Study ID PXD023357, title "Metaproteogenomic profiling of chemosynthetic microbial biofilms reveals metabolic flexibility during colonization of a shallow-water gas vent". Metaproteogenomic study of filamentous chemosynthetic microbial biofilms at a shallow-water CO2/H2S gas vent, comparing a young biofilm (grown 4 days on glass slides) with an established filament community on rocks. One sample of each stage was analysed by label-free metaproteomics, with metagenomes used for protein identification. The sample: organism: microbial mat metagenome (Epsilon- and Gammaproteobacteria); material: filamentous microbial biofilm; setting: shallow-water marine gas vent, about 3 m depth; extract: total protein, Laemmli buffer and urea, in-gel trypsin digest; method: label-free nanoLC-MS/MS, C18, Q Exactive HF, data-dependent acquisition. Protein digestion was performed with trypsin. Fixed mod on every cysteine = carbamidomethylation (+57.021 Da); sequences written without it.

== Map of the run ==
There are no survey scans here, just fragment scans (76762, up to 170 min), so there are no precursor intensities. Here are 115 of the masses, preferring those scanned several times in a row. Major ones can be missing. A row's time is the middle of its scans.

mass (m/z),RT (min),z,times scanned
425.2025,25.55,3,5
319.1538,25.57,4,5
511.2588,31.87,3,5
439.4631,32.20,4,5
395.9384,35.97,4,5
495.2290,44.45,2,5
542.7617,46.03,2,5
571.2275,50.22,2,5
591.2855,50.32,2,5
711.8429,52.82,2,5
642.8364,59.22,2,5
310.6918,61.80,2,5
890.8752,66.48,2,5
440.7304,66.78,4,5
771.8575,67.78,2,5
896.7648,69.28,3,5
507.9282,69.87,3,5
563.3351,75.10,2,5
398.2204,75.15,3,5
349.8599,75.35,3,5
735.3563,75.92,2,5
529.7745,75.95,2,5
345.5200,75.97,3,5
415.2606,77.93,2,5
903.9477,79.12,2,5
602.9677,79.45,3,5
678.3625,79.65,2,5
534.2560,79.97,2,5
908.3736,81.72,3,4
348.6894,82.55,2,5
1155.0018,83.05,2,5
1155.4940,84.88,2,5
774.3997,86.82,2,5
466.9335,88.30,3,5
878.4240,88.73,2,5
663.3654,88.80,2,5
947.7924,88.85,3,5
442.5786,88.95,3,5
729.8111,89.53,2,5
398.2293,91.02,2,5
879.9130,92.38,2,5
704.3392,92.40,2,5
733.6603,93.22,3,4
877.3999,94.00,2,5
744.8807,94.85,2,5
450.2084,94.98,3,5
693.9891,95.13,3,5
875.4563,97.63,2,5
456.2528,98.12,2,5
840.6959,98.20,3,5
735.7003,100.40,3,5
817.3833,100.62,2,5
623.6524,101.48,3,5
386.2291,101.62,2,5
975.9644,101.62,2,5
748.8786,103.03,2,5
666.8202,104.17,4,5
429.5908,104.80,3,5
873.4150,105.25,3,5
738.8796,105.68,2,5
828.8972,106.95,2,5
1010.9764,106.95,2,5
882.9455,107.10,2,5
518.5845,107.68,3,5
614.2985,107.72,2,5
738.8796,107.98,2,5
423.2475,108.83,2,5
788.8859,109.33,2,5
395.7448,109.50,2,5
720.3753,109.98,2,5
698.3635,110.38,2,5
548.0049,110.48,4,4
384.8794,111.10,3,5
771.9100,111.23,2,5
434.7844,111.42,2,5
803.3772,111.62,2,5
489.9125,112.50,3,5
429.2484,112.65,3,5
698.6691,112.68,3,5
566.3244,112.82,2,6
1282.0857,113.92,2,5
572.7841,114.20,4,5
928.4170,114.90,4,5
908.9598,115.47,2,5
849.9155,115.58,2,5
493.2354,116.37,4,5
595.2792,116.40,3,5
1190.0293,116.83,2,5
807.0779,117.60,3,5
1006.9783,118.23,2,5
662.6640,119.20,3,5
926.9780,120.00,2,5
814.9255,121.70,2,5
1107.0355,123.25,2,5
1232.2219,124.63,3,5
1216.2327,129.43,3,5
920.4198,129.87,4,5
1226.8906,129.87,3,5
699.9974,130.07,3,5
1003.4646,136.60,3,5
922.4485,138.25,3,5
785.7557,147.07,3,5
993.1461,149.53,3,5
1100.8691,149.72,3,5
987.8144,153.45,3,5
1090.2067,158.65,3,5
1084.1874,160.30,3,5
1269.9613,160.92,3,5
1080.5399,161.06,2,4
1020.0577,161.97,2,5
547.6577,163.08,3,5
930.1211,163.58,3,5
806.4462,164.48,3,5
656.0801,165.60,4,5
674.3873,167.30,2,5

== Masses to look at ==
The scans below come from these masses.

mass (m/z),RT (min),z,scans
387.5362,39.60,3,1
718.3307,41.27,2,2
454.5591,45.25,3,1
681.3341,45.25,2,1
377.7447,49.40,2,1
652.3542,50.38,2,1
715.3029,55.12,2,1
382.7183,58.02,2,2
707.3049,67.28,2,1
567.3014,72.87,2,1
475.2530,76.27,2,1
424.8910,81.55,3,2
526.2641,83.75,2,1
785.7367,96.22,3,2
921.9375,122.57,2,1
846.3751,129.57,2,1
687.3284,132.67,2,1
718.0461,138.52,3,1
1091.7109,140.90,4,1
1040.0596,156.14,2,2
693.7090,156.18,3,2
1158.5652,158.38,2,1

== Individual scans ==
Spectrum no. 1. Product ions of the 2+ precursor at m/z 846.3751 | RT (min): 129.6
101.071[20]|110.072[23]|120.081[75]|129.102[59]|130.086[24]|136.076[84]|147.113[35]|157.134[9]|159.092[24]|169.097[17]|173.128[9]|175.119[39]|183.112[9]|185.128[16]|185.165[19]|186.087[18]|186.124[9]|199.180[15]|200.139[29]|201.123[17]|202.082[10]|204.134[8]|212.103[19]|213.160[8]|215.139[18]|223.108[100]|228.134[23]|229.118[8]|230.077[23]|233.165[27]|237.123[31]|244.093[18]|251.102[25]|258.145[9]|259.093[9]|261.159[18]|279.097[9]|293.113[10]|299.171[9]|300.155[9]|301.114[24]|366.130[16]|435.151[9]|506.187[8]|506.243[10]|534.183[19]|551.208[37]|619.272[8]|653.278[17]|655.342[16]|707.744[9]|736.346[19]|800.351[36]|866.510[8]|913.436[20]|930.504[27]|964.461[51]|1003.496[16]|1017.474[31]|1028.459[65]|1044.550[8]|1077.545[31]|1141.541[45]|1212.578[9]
Annotation:
147.11	y1
506.24	y4
653.28	y5
800.35	y6
913.44	y7
1028.46	y8
1141.54	y9
1212.58	y10
251.10	b2
366.13	b3
551.21	b5
129.10	y1-18
130.09	y1-17
258.15	y2-18
736.35	y6-64
964.46	y8-64
1077.55	y9-64
534.18	b5-17
223.11	a2
157.13	internal-AI-28
185.13	internal-AI
186.09	internal-NA
201.12	internal-ID-28
202.08	internal-DN-28
229.12	internal-ID
230.08	internal-DN
233.17	internal-IF-28
261.16	internal-IF
279.10	internal-YD
299.17	internal-NAI
300.16	internal-AID
301.11	internal-DNA
120.08	imm F
136.08	imm Y
Candidates, best first:
#1 SYDNAIDIFM(+15.99)ETEK (confidence 50%)
#2 SYDNAIDLFM(+15.99)ETEK (confidence 50%)

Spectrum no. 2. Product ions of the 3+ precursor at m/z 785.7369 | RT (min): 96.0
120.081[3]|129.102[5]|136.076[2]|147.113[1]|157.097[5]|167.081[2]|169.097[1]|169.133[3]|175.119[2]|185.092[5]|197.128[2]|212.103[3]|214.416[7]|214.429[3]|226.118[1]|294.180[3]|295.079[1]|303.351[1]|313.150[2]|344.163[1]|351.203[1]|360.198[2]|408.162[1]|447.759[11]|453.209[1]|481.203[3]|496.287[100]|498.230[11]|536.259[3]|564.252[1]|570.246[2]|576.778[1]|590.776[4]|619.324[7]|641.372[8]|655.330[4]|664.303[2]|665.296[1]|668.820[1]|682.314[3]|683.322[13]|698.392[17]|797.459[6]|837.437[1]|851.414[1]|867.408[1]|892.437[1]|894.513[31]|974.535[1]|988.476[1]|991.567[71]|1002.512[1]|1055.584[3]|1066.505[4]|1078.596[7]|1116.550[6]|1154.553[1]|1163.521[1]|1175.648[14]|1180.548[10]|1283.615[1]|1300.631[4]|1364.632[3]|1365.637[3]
Annotation:
175.12	y1
360.20	y3
641.37	y6
698.39	y7
797.46	y8
894.51	y9
447.76	y9^2
991.57	y10
496.29	y10^2
1078.60	y11
1175.65	y12
212.10	b3^2
570.25	b4
683.32	b5
851.41	b7
1066.51	b10
1180.55	b11
590.78	b11^2
1364.63	b13
974.54	y10-17
619.32	b5-64
1116.55	b11-64
1163.52	b11-17
1300.63	b13-64
655.33	a5
129.10	internal-VG-28
157.10	internal-VG
167.08	internal-PS-18
169.10	internal-PA
169.13	internal-PV-28
185.09	internal-PS
197.13	internal-PV
226.12	internal-PAG
294.18	internal-PPV
295.08	internal-M(+15.99)M(+15.99)
313.15	internal-PAGS
351.20	internal-PPVG
408.16	internal-M(+15.99)M(+15.99)I
498.23	internal-PAGSAN
536.26	internal-KM(+15.99)M(+15.99)I
120.08	imm F
1365.64	b13 isotope
Candidates, best first:
#1 FKM(+15.99)M(+15.99)IPAGSANPSPPVGPALGQR (confidence 99%)

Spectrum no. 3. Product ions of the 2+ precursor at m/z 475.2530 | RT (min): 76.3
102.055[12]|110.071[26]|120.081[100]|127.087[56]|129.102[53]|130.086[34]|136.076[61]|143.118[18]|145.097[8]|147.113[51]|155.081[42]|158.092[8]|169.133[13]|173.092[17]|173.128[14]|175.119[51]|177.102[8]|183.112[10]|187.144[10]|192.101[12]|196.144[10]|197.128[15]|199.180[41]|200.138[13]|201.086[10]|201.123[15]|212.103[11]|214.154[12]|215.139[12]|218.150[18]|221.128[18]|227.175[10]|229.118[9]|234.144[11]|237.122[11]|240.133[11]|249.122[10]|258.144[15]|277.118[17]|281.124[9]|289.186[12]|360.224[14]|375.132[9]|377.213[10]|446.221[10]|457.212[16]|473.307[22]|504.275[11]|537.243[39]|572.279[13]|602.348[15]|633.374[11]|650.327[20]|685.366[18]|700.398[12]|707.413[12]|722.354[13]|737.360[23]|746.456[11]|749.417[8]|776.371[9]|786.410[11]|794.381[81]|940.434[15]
Annotation:
147.11	y1
218.15	y2
289.19	y3
360.22	y4
473.31	y5
602.35	y6
749.42	y7
201.09	b2
129.10	y1-18
130.09	y1-17
200.14	y2-18
201.12	y2-17
102.06	a1
173.09	a2
120.08	imm F
Candidates, best first:
#1 EAFELAAAK (confidence 98%)

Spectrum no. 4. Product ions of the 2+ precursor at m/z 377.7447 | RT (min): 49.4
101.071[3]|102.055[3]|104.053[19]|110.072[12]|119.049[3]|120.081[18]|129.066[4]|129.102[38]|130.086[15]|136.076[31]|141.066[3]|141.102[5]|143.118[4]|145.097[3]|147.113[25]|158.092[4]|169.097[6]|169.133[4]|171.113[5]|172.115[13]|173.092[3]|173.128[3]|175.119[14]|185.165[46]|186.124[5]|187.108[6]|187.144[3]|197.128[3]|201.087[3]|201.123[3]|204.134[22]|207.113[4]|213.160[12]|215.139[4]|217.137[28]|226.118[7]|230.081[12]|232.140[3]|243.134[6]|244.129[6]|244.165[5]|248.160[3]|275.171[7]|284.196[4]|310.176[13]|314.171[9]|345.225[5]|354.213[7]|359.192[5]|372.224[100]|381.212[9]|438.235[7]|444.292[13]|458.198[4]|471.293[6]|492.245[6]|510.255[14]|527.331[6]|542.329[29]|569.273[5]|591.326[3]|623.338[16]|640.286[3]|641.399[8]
Annotation:
147.11	y1
204.13	y2
275.17	y3
372.22	y4
471.29	y5
542.33	y6
641.40	y7
213.16	b2
284.20	b3
129.10	y1-18
130.09	y1-17
186.12	y2-18
187.11	y2-17
354.21	y4-18
185.17	a2
101.07	internal-AG-28
129.07	internal-AG
141.10	internal-PA-28
143.12	internal-VA-28
169.10	internal-PA
169.13	internal-VP-28
171.11	internal-VA
197.13	internal-VP
226.12	internal-PAG
Candidates, best first:
#1 IVAVPAGK (confidence 98%)

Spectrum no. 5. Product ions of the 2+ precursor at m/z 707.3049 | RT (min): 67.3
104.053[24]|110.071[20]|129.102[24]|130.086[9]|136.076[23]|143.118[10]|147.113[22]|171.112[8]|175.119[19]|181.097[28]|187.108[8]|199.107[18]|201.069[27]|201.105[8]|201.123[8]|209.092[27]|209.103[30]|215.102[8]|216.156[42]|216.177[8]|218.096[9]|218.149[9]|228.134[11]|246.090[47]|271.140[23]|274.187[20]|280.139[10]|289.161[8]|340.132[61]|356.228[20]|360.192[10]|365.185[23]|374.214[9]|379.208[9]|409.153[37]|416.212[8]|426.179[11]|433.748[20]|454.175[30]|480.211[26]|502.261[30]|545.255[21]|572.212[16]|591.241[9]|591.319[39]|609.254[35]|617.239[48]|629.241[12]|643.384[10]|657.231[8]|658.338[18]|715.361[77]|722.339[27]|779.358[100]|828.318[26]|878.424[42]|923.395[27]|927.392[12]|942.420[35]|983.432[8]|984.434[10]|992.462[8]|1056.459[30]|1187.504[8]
Annotation:
147.11	y1
218.15	y2
365.19	y3
480.21	y4
609.25	y5
722.34	y6
779.36	y7
942.42	y8
1056.46	y9
1187.50	y10
129.10	y1-18
130.09	y1-17
201.12	y2-17
416.21	y4-64
545.26	y5-64
591.24	y5-18
658.34	y6-64
715.36	y7-64
878.42	y8-64
992.46	y9-64
209.09	b2-18
340.13	b3-18
454.18	b4-18
617.24	b5-18
199.11	a2
143.12	internal-GL-28
171.11	internal-GL
218.10	internal-MN-28
246.09	internal-MN
409.15	internal-MNY
104.05	imm M
136.08	imm Y
Candidates, best first:
#1 EPMNYGLEDM(+15.99)AK (confidence 99%)

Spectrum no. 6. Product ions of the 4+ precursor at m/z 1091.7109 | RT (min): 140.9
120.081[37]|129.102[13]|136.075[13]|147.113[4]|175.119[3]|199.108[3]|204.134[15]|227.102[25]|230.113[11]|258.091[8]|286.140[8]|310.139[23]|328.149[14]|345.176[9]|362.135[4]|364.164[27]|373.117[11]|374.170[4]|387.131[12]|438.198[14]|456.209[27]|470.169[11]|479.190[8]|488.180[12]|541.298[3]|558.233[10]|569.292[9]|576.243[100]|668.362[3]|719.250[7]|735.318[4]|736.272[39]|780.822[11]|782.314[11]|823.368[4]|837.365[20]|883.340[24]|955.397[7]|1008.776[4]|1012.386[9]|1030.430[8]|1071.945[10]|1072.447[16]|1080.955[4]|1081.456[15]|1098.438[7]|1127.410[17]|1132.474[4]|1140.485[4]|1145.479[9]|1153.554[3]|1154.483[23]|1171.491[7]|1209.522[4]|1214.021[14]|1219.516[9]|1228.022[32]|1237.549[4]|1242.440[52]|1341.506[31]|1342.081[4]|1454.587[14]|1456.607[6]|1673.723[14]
Annotation:
147.11	y1
204.13	y2
364.16	y3
479.19	y4
576.24	y5
736.27	y6
883.34	y7
1012.39	y8
1127.41	y9
1242.44	y10
1341.51	y11
1454.59	y12
955.40	y16^2
286.14	b3
1237.55	b11
780.82	b13^2
1673.72	b14
837.37	b14^2
1030.43	b17^2
1080.96	b18^2
1154.48	b19^2
1228.02	b20^2
129.10	y1-18
558.23	y5-18
719.25	y6-17
1071.95	b18-18^2
1072.45	b18-17^2
1145.48	b19-18^2
199.11	internal-PE-28
227.10	internal-PE
230.11	internal-TQ
258.09	internal-PC
310.14	internal-PET-18
328.15	internal-PET
345.18	internal-KDT
373.12	internal-CPD
374.17	internal-FPE
387.13	internal-PCE
456.21	internal-PETQ
488.18	internal-PCET
569.29	internal-PETQL
668.36	internal-PETQLV
782.31	internal-PCETFF
120.08	imm F
136.08	imm Y
Candidates, best first:
#1 GDIYKDTYSGHYCIPCETFFPETQLVDDEFCPDCGK (confidence 99%)

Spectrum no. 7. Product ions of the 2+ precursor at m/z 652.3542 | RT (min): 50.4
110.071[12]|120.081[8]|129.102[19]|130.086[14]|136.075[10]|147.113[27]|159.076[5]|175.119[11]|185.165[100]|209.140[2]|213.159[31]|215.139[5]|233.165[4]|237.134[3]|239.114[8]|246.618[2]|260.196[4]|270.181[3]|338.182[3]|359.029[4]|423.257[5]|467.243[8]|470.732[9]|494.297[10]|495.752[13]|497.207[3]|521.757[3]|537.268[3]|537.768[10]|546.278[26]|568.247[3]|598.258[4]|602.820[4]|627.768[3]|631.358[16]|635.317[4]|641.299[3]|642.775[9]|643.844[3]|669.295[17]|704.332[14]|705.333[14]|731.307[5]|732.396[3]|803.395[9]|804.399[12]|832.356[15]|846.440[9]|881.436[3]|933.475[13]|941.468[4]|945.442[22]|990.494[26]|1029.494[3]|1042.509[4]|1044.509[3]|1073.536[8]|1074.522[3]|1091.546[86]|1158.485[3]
Annotation:
147.11	y1
260.20	y2
423.26	y3
494.30	y4
631.36	y5
732.40	y6
846.44	y7
933.48	y8
467.24	y8^2
990.49	y9
495.75	y9^2
1091.55	y10
546.28	y10^2
602.82	y11^2
213.16	b2
881.44	b9
1044.51	b10
129.10	y1-18
130.09	y1-17
1073.54	y10-18
1074.52	y10-17
537.27	y10-18^2
537.77	y10-17^2
185.17	a2
643.84	prec-17^2
159.08	internal-TG
215.14	internal-IT
239.11	internal-TH
110.07	imm H
136.08	imm Y
Candidates, best first:
#1 VITGSNTHAYIK (confidence 99%)

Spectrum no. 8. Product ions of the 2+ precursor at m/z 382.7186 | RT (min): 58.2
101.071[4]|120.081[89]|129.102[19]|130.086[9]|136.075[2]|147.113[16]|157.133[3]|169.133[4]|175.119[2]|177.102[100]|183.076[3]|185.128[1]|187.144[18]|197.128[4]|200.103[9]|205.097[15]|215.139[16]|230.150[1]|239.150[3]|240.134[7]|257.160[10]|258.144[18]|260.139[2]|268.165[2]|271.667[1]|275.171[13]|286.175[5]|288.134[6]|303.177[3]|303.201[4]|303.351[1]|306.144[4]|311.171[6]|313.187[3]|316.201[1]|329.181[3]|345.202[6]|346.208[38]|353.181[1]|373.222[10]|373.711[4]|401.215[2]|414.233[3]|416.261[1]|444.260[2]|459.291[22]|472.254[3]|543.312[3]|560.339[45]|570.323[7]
Annotation:
147.11	y1
275.17	y2
346.21	y3
459.29	y4
230.15	y4^2
560.34	y5
205.10	b2
306.14	b3
129.10	y1-18
130.09	y1-17
257.16	y2-18
258.14	y2-17
329.18	y3-17
543.31	y5-17
271.67	y5-18^2
345.20	y6-18^2
288.13	b3-18
401.22	b4-18
472.25	b5-18
177.10	a2
373.71	prec-18^2
157.13	internal-LA-28
185.13	internal-LA
187.14	internal-TL-28
197.13	internal-TL-18
200.10	internal-AQ
215.14	internal-TL
268.17	internal-TLA-18
286.18	internal-TLA
313.19	internal-LAQ
414.23	internal-TLAQ
101.07	imm Q
120.08	imm F
Candidates, best first:
#1 GFTLAQK (confidence 85%)

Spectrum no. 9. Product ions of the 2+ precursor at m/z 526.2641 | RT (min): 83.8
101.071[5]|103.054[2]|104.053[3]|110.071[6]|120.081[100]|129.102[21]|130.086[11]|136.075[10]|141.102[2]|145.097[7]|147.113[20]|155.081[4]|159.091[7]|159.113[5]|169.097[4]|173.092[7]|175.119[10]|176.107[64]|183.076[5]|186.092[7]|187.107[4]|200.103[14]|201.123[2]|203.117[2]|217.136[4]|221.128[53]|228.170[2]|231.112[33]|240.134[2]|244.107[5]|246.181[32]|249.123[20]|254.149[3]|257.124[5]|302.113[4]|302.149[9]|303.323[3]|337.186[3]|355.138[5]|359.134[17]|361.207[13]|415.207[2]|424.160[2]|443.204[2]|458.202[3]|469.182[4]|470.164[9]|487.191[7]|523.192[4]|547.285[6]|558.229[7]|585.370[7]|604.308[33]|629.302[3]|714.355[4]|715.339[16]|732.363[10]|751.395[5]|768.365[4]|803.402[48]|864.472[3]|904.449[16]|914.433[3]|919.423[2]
Annotation:
147.11	y1
246.18	y2
361.21	y3
547.29	y4
604.31	y5
732.36	y6
803.40	y7
904.45	y8
249.12	b2
129.10	y1-18
130.09	y1-17
228.17	y2-18
714.36	y6-18
715.34	y6-17
231.11	b2-18
302.15	b3-18
221.13	a2
145.10	internal-TA-28
155.08	internal-TA-18
173.09	internal-TA
200.10	internal-AQ
244.11	internal-GW
257.12	internal-AQG
302.11	internal-WD
359.13	internal-GWD
443.20	internal-AQGW
458.20	internal-GWDV
487.19	internal-QGWD
101.07	imm Q
120.08	imm F
159.09	imm W
Candidates, best first:
#1 FTAQGWDVK (confidence 99%)

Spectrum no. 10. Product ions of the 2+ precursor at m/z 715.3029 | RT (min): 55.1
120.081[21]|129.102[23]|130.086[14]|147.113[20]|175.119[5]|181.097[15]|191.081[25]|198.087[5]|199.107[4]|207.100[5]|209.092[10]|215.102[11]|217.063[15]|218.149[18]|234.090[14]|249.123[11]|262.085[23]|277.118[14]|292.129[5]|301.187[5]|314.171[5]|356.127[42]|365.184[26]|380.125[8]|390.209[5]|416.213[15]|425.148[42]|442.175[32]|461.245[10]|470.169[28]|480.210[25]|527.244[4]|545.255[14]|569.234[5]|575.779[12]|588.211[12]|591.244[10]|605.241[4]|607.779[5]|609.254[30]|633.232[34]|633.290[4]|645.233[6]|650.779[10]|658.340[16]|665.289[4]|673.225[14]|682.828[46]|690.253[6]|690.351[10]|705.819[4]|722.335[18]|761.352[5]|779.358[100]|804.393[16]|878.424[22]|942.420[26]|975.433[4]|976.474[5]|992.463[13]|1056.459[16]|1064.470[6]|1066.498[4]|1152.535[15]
Against scan 5, the neutral mass is about 16.00 Da heavier. Recurring here: that scan's y2, y3, y4, y5, y6, y7, y8 and y9.
Annotation:
147.11	y1
218.15	y2
365.18	y3
480.21	y4
609.25	y5
722.34	y6
779.36	y7
942.42	y8
1056.46	y9
650.78	y11^2
129.10	y1-18
130.09	y1-17
301.19	y3-64
416.21	y4-64
545.26	y5-64
591.24	y5-18
658.34	y6-64
761.35	y7-18
878.42	y8-64
992.46	y9-64
209.09	b2-18
356.13	b3-18
470.17	b4-18
633.23	b5-18
690.25	b6-18
199.11	a2
234.09	internal-M(+15.99)N-28
262.09	internal-M(+15.99)N
425.15	internal-M(+15.99)NY
Candidates, best first:
#1 EPM(+15.99)NYGLEDM(+15.99)AK (confidence 99%)

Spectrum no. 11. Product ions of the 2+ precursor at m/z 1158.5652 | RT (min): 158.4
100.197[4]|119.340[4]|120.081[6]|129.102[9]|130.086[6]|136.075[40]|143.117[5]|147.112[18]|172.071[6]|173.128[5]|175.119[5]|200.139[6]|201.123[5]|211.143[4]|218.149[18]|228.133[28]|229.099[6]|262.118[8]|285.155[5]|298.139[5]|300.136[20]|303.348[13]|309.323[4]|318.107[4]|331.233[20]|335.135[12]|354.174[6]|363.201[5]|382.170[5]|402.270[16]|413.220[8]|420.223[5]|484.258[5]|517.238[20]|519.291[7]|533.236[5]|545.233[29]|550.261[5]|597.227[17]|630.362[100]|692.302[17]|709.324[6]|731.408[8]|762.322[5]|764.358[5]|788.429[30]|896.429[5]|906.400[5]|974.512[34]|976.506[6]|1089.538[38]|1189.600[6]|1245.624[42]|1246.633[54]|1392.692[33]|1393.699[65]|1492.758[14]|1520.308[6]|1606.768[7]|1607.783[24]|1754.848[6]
Annotation: none
Candidates, best first: unknown

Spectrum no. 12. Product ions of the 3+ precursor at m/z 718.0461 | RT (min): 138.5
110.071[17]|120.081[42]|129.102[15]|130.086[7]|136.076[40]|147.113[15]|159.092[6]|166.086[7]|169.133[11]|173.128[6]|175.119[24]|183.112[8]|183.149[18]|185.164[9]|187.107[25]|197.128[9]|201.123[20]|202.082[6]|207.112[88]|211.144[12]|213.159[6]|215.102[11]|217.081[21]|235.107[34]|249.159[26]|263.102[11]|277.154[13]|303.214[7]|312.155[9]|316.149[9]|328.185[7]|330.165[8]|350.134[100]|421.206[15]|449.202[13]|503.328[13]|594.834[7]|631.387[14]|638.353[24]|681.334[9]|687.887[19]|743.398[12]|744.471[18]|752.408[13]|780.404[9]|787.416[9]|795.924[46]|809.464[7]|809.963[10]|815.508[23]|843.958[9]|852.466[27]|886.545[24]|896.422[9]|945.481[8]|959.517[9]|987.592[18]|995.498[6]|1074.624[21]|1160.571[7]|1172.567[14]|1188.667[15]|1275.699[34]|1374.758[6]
Annotation:
175.12	y1
503.33	y4
631.39	y5
744.47	y6
815.51	y7
886.55	y8
987.59	y9
1074.62	y10
1188.67	y11
594.83	y11^2
1275.70	y12
638.35	y12^2
1374.76	y13
687.89	y13^2
752.41	y14^2
795.92	y15^2
852.47	y16^2
959.52	y18^2
235.11	b2
350.13	b3
449.20	b4
743.40	y14-18^2
787.42	y15-17^2
843.96	y16-17^2
207.11	a2
421.21	a4
173.13	internal-LS-28
183.11	internal-LS-18
185.16	internal-VL-28
187.11	internal-VS
201.12	internal-LS
202.08	internal-SN
213.16	internal-VL
215.10	internal-DV
217.08	internal-SE
263.10	internal-FD
312.16	internal-LSE-18
316.15	internal-SEV
328.19	internal-DVL
330.17	internal-LSE
120.08	imm F
Candidates, best first:
#1 SFDVLSEVSNSTAALQSVK(+14.02)R (confidence 55%)

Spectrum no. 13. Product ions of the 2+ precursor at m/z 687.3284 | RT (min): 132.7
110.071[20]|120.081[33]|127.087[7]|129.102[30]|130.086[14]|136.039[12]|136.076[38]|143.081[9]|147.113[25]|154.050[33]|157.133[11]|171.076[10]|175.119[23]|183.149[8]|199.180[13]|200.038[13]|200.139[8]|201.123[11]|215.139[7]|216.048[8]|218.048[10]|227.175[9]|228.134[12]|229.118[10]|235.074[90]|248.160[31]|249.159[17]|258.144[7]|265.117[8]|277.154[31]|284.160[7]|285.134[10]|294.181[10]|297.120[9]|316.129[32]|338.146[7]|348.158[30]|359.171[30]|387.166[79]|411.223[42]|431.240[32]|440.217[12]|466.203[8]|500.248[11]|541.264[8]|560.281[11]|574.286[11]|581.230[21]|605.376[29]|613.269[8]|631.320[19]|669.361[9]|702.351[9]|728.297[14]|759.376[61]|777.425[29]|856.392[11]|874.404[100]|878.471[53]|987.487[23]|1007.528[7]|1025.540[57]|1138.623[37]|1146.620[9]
Annotation: none
Candidates, best first: unidentified

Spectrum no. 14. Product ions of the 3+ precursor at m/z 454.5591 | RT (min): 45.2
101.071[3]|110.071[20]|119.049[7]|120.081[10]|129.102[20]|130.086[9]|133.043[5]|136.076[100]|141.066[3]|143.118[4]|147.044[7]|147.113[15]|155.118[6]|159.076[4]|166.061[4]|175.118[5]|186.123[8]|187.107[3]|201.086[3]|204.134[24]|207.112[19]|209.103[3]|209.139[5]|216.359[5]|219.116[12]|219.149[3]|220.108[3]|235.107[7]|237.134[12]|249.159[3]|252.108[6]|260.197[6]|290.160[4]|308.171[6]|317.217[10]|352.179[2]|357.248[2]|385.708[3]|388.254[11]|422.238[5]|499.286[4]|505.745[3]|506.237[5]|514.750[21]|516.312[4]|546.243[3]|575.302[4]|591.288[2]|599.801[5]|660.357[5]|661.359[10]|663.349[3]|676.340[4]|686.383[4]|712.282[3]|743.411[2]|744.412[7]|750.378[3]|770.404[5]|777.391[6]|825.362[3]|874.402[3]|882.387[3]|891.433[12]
Annotation:
147.11	y1
204.13	y2
317.22	y3
388.25	y4
516.31	y5
676.34	y6
777.39	y7
891.43	y8
514.75	y9^2
599.80	y11^2
235.11	b2
129.10	y1-18
130.09	y1-17
186.12	y2-18
187.11	y2-17
499.29	y5-17
874.40	y8-17
505.75	y9-18^2
506.24	y9-17^2
591.29	y11-17^2
207.11	a2
209.14	internal-VH-28
237.13	internal-VH
252.11	internal-HN
308.17	internal-AVH
101.07	imm Q
110.07	imm H
133.04	imm C(cam)
136.08	imm Y
Candidates, best first:
#1 YAVHNTCQALGK (confidence 99%)

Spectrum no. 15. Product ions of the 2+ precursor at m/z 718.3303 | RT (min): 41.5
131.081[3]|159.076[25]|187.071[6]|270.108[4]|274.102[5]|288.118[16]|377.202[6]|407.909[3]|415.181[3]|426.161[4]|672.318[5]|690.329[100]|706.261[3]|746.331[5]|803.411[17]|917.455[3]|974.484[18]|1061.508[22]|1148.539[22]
Annotation:
377.20	y3
690.33	y6
803.41	y7
917.46	y8
974.48	y9
1061.51	y10
1148.54	y11
159.08	b2
288.12	b3
746.33	b8
672.32	y6-18
270.11	b3-18
131.08	a2
187.07	internal-GE
274.10	internal-GES
415.18	internal-SPET
Candidates, best first:
#1 TGESSGNISPETEK (confidence 98%)

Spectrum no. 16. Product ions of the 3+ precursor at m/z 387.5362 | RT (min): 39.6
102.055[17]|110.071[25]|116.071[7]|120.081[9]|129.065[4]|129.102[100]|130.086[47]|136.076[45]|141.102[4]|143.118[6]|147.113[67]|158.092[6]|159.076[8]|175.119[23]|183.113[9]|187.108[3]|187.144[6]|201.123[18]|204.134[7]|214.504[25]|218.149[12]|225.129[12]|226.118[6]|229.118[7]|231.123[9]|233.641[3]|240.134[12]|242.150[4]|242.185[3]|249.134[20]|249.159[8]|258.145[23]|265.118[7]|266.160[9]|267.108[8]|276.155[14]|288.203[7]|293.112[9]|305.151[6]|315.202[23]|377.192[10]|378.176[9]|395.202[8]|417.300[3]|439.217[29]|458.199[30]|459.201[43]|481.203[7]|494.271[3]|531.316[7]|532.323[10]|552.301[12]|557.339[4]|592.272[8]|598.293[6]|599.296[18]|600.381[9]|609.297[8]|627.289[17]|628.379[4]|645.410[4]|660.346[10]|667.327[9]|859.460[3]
Annotation:
147.11	y1
276.16	y2
439.22	y3
552.30	y4
667.33	y5
266.16	b2
395.20	b3
494.27	b4
609.30	b5
305.15	b5^2
129.10	y1-18
130.09	y1-17
258.15	y2-18
249.13	b2-17
377.19	b3-18
378.18	b3-17
592.27	b5-17
481.20	internal-HEVD
102.06	imm E
110.07	imm H
136.08	imm Y
Candidates, best first:
#1 KHEVDLYEK (confidence 99%)

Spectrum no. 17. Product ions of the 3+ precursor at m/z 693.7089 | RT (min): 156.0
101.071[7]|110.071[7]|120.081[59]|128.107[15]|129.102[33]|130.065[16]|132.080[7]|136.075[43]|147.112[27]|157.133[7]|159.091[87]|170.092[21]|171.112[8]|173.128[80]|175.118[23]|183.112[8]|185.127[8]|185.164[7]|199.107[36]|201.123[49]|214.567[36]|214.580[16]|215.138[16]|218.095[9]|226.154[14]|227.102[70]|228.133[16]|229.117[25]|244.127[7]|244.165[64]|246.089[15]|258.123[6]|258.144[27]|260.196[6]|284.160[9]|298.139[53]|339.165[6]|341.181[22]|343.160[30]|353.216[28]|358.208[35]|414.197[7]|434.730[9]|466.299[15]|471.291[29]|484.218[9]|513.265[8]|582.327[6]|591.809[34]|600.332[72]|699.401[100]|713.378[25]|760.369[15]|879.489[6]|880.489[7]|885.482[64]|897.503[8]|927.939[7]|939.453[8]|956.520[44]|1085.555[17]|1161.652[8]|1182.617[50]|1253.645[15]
Annotation:
147.11	y1
244.17	y2
358.21	y3
471.29	y4
600.33	y5
699.40	y6
885.48	y7
956.52	y8
1085.56	y9
1182.62	y10
591.81	y10^2
1253.65	y11
201.12	b2
258.14	b3
713.38	b7
897.50	b9
129.10	y1-18
226.15	y2-18
341.18	y3-17
582.33	y5-18
434.73	y7-17^2
183.11	b2-18
353.22	b4-18
466.30	b5-18
879.49	b9-18
173.13	a2
157.13	internal-LA-28
171.11	internal-IG
185.13	internal-LA
199.11	internal-PE-28
227.10	internal-PE
228.13	internal-NL
229.12	internal-LN(+0.98)
258.12	internal-AW
298.14	internal-APE
343.16	internal-LN(+0.98)N
414.20	internal-N(+0.98)NLA
484.22	internal-PEAW
159.09	imm W
Candidates, best first:
#1 SIGILN(+0.98)NLAPEAWVEINPK (confidence 45%)
#2 SIGILNN(+0.98)LAPEAWVEINPK (confidence 45%)

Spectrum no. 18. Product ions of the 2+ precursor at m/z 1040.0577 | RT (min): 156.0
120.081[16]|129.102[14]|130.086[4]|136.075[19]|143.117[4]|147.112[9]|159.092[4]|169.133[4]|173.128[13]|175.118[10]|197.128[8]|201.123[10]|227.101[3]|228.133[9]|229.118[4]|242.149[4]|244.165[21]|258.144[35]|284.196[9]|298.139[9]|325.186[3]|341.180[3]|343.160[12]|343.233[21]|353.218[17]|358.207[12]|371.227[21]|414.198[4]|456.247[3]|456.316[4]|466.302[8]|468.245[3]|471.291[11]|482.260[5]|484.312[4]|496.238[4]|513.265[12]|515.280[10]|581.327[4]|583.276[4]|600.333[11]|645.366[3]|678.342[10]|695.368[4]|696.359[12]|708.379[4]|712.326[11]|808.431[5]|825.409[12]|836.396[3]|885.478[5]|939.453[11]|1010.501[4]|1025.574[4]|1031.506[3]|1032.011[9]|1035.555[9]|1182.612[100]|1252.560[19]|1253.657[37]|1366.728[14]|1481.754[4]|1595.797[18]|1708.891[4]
Annotation:
147.11	y1
244.17	y2
358.21	y3
471.29	y4
600.33	y5
885.48	y7
1182.61	y10
1253.66	y11
1366.73	y12
1481.75	y13
1595.80	y14
1708.89	y15
201.12	b2
258.14	b3
371.23	b4
484.31	b5
129.10	y1-18
130.09	y1-17
341.18	y3-17
353.22	b4-18
466.30	b5-18
581.33	b6-17
695.37	b7-18
696.36	b7-17
173.13	a2
343.23	a4
456.32	a5
227.10	internal-PE
228.13	internal-LN
229.12	internal-N(+0.98)L
284.20	internal-IGI
298.14	internal-APE
325.19	internal-INP
343.16	internal-LNN(+0.98)
414.20	internal-NN(+0.98)LA
456.25	internal-ILNN(+0.98)
712.33	internal-PEAWVE
159.09	imm W
Candidates, best first:
#1 SIGILNN(+0.98)LAPEAWVEINPK (confidence 90%)
#2 SIGILN(+0.98)NLAPEAWVEINPK (confidence 5%)

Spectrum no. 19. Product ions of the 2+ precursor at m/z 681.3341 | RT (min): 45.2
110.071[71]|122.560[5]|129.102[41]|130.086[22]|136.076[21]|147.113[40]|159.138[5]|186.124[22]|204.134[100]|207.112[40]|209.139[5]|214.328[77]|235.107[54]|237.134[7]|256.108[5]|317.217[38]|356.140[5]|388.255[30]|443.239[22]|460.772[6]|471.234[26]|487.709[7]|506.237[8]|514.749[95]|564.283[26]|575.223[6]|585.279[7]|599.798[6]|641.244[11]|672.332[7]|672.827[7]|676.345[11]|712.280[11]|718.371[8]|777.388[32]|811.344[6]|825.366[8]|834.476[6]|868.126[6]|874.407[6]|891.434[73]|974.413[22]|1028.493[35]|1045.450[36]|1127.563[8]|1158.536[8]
Same neutral mass as scan 14, at another charge and at about the same time. Shared peaks include that scan's y2, y3, y4, y6, y7, y8, y9^2 and y11^2.
Annotation:
147.11	y1
204.13	y2
317.22	y3
388.26	y4
676.35	y6
777.39	y7
891.43	y8
1028.49	y9
514.75	y9^2
1127.56	y10
564.28	y10^2
599.80	y11^2
235.11	b2
471.23	b4
585.28	b5
974.41	b8
487.71	b8^2
1045.45	b9
1158.54	b10
129.10	y1-18
130.09	y1-17
186.12	y2-18
874.41	y8-17
506.24	y9-17^2
207.11	a2
443.24	a4
672.33	prec-18^2
672.83	prec-17^2
209.14	internal-VH-28
237.13	internal-VH
110.07	imm H
136.08	imm Y
Candidates, best first:
#1 YAVHNTCQALGK (confidence 99%)

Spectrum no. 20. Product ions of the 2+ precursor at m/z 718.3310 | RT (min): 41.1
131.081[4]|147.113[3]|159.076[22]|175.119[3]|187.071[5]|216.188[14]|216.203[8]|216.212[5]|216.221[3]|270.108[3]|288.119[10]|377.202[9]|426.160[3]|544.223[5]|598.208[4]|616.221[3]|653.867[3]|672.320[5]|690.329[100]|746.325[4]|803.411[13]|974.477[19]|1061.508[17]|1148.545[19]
The same precursor as scan 15 and at about the same time. Shared peaks include that scan's b3, b8, y3, y6, y7, y9, y10 and y11.
Annotation:
147.11	y1
377.20	y3
690.33	y6
803.41	y7
974.48	y9
1061.51	y10
1148.55	y11
159.08	b2
288.12	b3
746.33	b8
672.32	y6-18
270.11	b3-18
616.22	b7-17
131.08	a2
187.07	internal-GE
Candidates, best first:
#1 TGESSGNISPETEK (confidence 98%)

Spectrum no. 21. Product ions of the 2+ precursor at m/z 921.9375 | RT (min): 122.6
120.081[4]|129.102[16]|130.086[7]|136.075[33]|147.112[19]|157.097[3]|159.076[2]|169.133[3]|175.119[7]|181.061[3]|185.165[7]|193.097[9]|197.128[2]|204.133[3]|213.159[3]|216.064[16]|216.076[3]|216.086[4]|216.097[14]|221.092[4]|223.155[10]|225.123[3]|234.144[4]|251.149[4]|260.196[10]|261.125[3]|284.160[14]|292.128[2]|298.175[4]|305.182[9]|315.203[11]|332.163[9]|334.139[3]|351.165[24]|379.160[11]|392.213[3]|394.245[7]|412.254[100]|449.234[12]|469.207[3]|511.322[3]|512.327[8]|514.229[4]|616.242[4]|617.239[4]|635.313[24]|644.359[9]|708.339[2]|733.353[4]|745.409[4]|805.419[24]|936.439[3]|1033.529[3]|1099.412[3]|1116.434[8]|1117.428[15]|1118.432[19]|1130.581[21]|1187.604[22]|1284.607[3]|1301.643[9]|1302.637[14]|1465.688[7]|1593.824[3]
Annotation:
147.11	y1
234.14	y2
305.18	y3
392.21	y4
449.23	y5
635.31	y6
805.42	y8
1033.53	y10
1130.58	y11
1187.60	y12
1301.64	y13
159.08	b2
216.10	b3
379.16	b4
129.10	y1-18
130.09	y1-17
1284.61	y13-17
351.17	a4
292.13	internal-AGY
136.08	imm Y
1302.64	y13 isotope
Candidates, best first:
#1 SAGYYNGPIDGIWGSASK (confidence 99%)

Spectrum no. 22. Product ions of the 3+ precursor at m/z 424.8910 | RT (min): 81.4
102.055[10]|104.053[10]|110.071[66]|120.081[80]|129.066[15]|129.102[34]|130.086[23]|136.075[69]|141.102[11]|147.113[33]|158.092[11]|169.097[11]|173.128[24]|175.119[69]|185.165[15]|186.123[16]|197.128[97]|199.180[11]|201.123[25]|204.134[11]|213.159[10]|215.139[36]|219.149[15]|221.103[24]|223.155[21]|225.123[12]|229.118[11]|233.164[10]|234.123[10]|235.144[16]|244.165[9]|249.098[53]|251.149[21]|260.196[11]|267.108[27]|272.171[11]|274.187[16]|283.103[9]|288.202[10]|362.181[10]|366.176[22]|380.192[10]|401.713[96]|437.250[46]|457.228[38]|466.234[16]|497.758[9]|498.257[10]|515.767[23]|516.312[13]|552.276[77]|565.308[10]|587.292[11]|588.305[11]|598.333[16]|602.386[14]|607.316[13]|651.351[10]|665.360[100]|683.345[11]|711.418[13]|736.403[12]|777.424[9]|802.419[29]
Annotation:
175.12	y1
274.19	y2
437.25	y3
552.28	y4
665.36	y5
802.42	y6
401.71	y6^2
466.23	y7^2
515.77	y8^2
158.09	y1-17
457.23	y7-18^2
225.12	b2-18
102.06	a1
215.14	a2
185.17	internal-LV-28
201.12	internal-VE-28
213.16	internal-LV
223.16	internal-HL-28
229.12	internal-VE
249.10	internal-EH-18
251.15	internal-HL
267.11	internal-EH
362.18	internal-EHL-18
366.18	internal-VEH
380.19	internal-EHL
110.07	imm H
136.08	imm Y
Candidates, best first:
#1 ELVEHLDYVR (confidence 75%)
#2 EIVEHLDYVR (confidence 25%)

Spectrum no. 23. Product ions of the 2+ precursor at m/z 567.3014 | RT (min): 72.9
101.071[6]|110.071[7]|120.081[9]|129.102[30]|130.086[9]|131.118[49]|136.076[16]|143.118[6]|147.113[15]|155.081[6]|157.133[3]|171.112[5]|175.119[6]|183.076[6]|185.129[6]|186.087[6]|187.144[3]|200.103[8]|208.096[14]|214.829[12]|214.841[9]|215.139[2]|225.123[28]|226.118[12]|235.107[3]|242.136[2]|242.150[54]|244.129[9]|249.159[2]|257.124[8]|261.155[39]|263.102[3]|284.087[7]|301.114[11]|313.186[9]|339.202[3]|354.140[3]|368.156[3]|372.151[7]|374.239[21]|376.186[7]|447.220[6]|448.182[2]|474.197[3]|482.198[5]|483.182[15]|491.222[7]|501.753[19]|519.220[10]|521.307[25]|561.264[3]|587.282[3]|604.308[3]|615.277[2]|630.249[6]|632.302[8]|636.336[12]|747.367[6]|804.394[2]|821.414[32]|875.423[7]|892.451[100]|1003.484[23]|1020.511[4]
Annotation:
147.11	y1
261.16	y2
374.24	y3
521.31	y4
636.34	y5
821.41	y7
892.45	y8
1020.51	y9
242.15	b2
313.19	b3
129.10	y1-18
130.09	y1-17
244.13	y2-17
747.37	y6-17
804.39	y7-17
875.42	y8-17
1003.48	y9-17
501.75	y9-18^2
225.12	b2-17
186.09	internal-GQ
200.10	internal-QA
235.11	internal-DF-28
257.12	internal-QAG
263.10	internal-DF
301.11	internal-GQD
372.15	internal-AGQD
376.19	internal-DFL
448.18	internal-GQDF
101.07	imm Q
120.08	imm F
Candidates, best first:
#1 IQAGQDFLNK (confidence 99%)

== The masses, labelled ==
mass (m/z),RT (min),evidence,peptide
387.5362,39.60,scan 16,KHEVDLYEK
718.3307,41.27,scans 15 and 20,TGESSGNISPETEK
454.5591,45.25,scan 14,YAVHNTCQALGK
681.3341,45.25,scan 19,YAVHNTCQALGK
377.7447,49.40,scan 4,IVAVPAGK
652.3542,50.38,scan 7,VITGSNTHAYIK
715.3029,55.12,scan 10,EPM(+15.99)NYGLEDM(+15.99)AK
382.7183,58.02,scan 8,GFTLAQK
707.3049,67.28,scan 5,EPMNYGLEDM(+15.99)AK
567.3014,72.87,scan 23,IQAGQDFLNK
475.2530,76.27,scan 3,EAFELAAAK
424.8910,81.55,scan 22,ELVEHLDYVR (I or L uncertain)
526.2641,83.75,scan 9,FTAQGWDVK
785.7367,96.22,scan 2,FKM(+15.99)M(+15.99)IPAGSANPSPPVGPALGQR
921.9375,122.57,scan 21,SAGYYNGPIDGIWGSASK
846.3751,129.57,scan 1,SYDNAIDIFM(+15.99)ETEK (I or L uncertain)
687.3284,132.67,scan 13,unknown
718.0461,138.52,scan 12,SFDVLSEVSNSTAALQSVK(+14.02)R (uncertain)
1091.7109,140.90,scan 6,GDIYKDTYSGHYCIPCETFFPETQLVDDEFCPDCGK
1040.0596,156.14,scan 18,SIGILNN(+0.98)LAPEAWVEINPK (site uncertain)
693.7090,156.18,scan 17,SIGILN(+0.98)NLAPEAWVEINPK (uncertain)
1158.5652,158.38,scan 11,unknown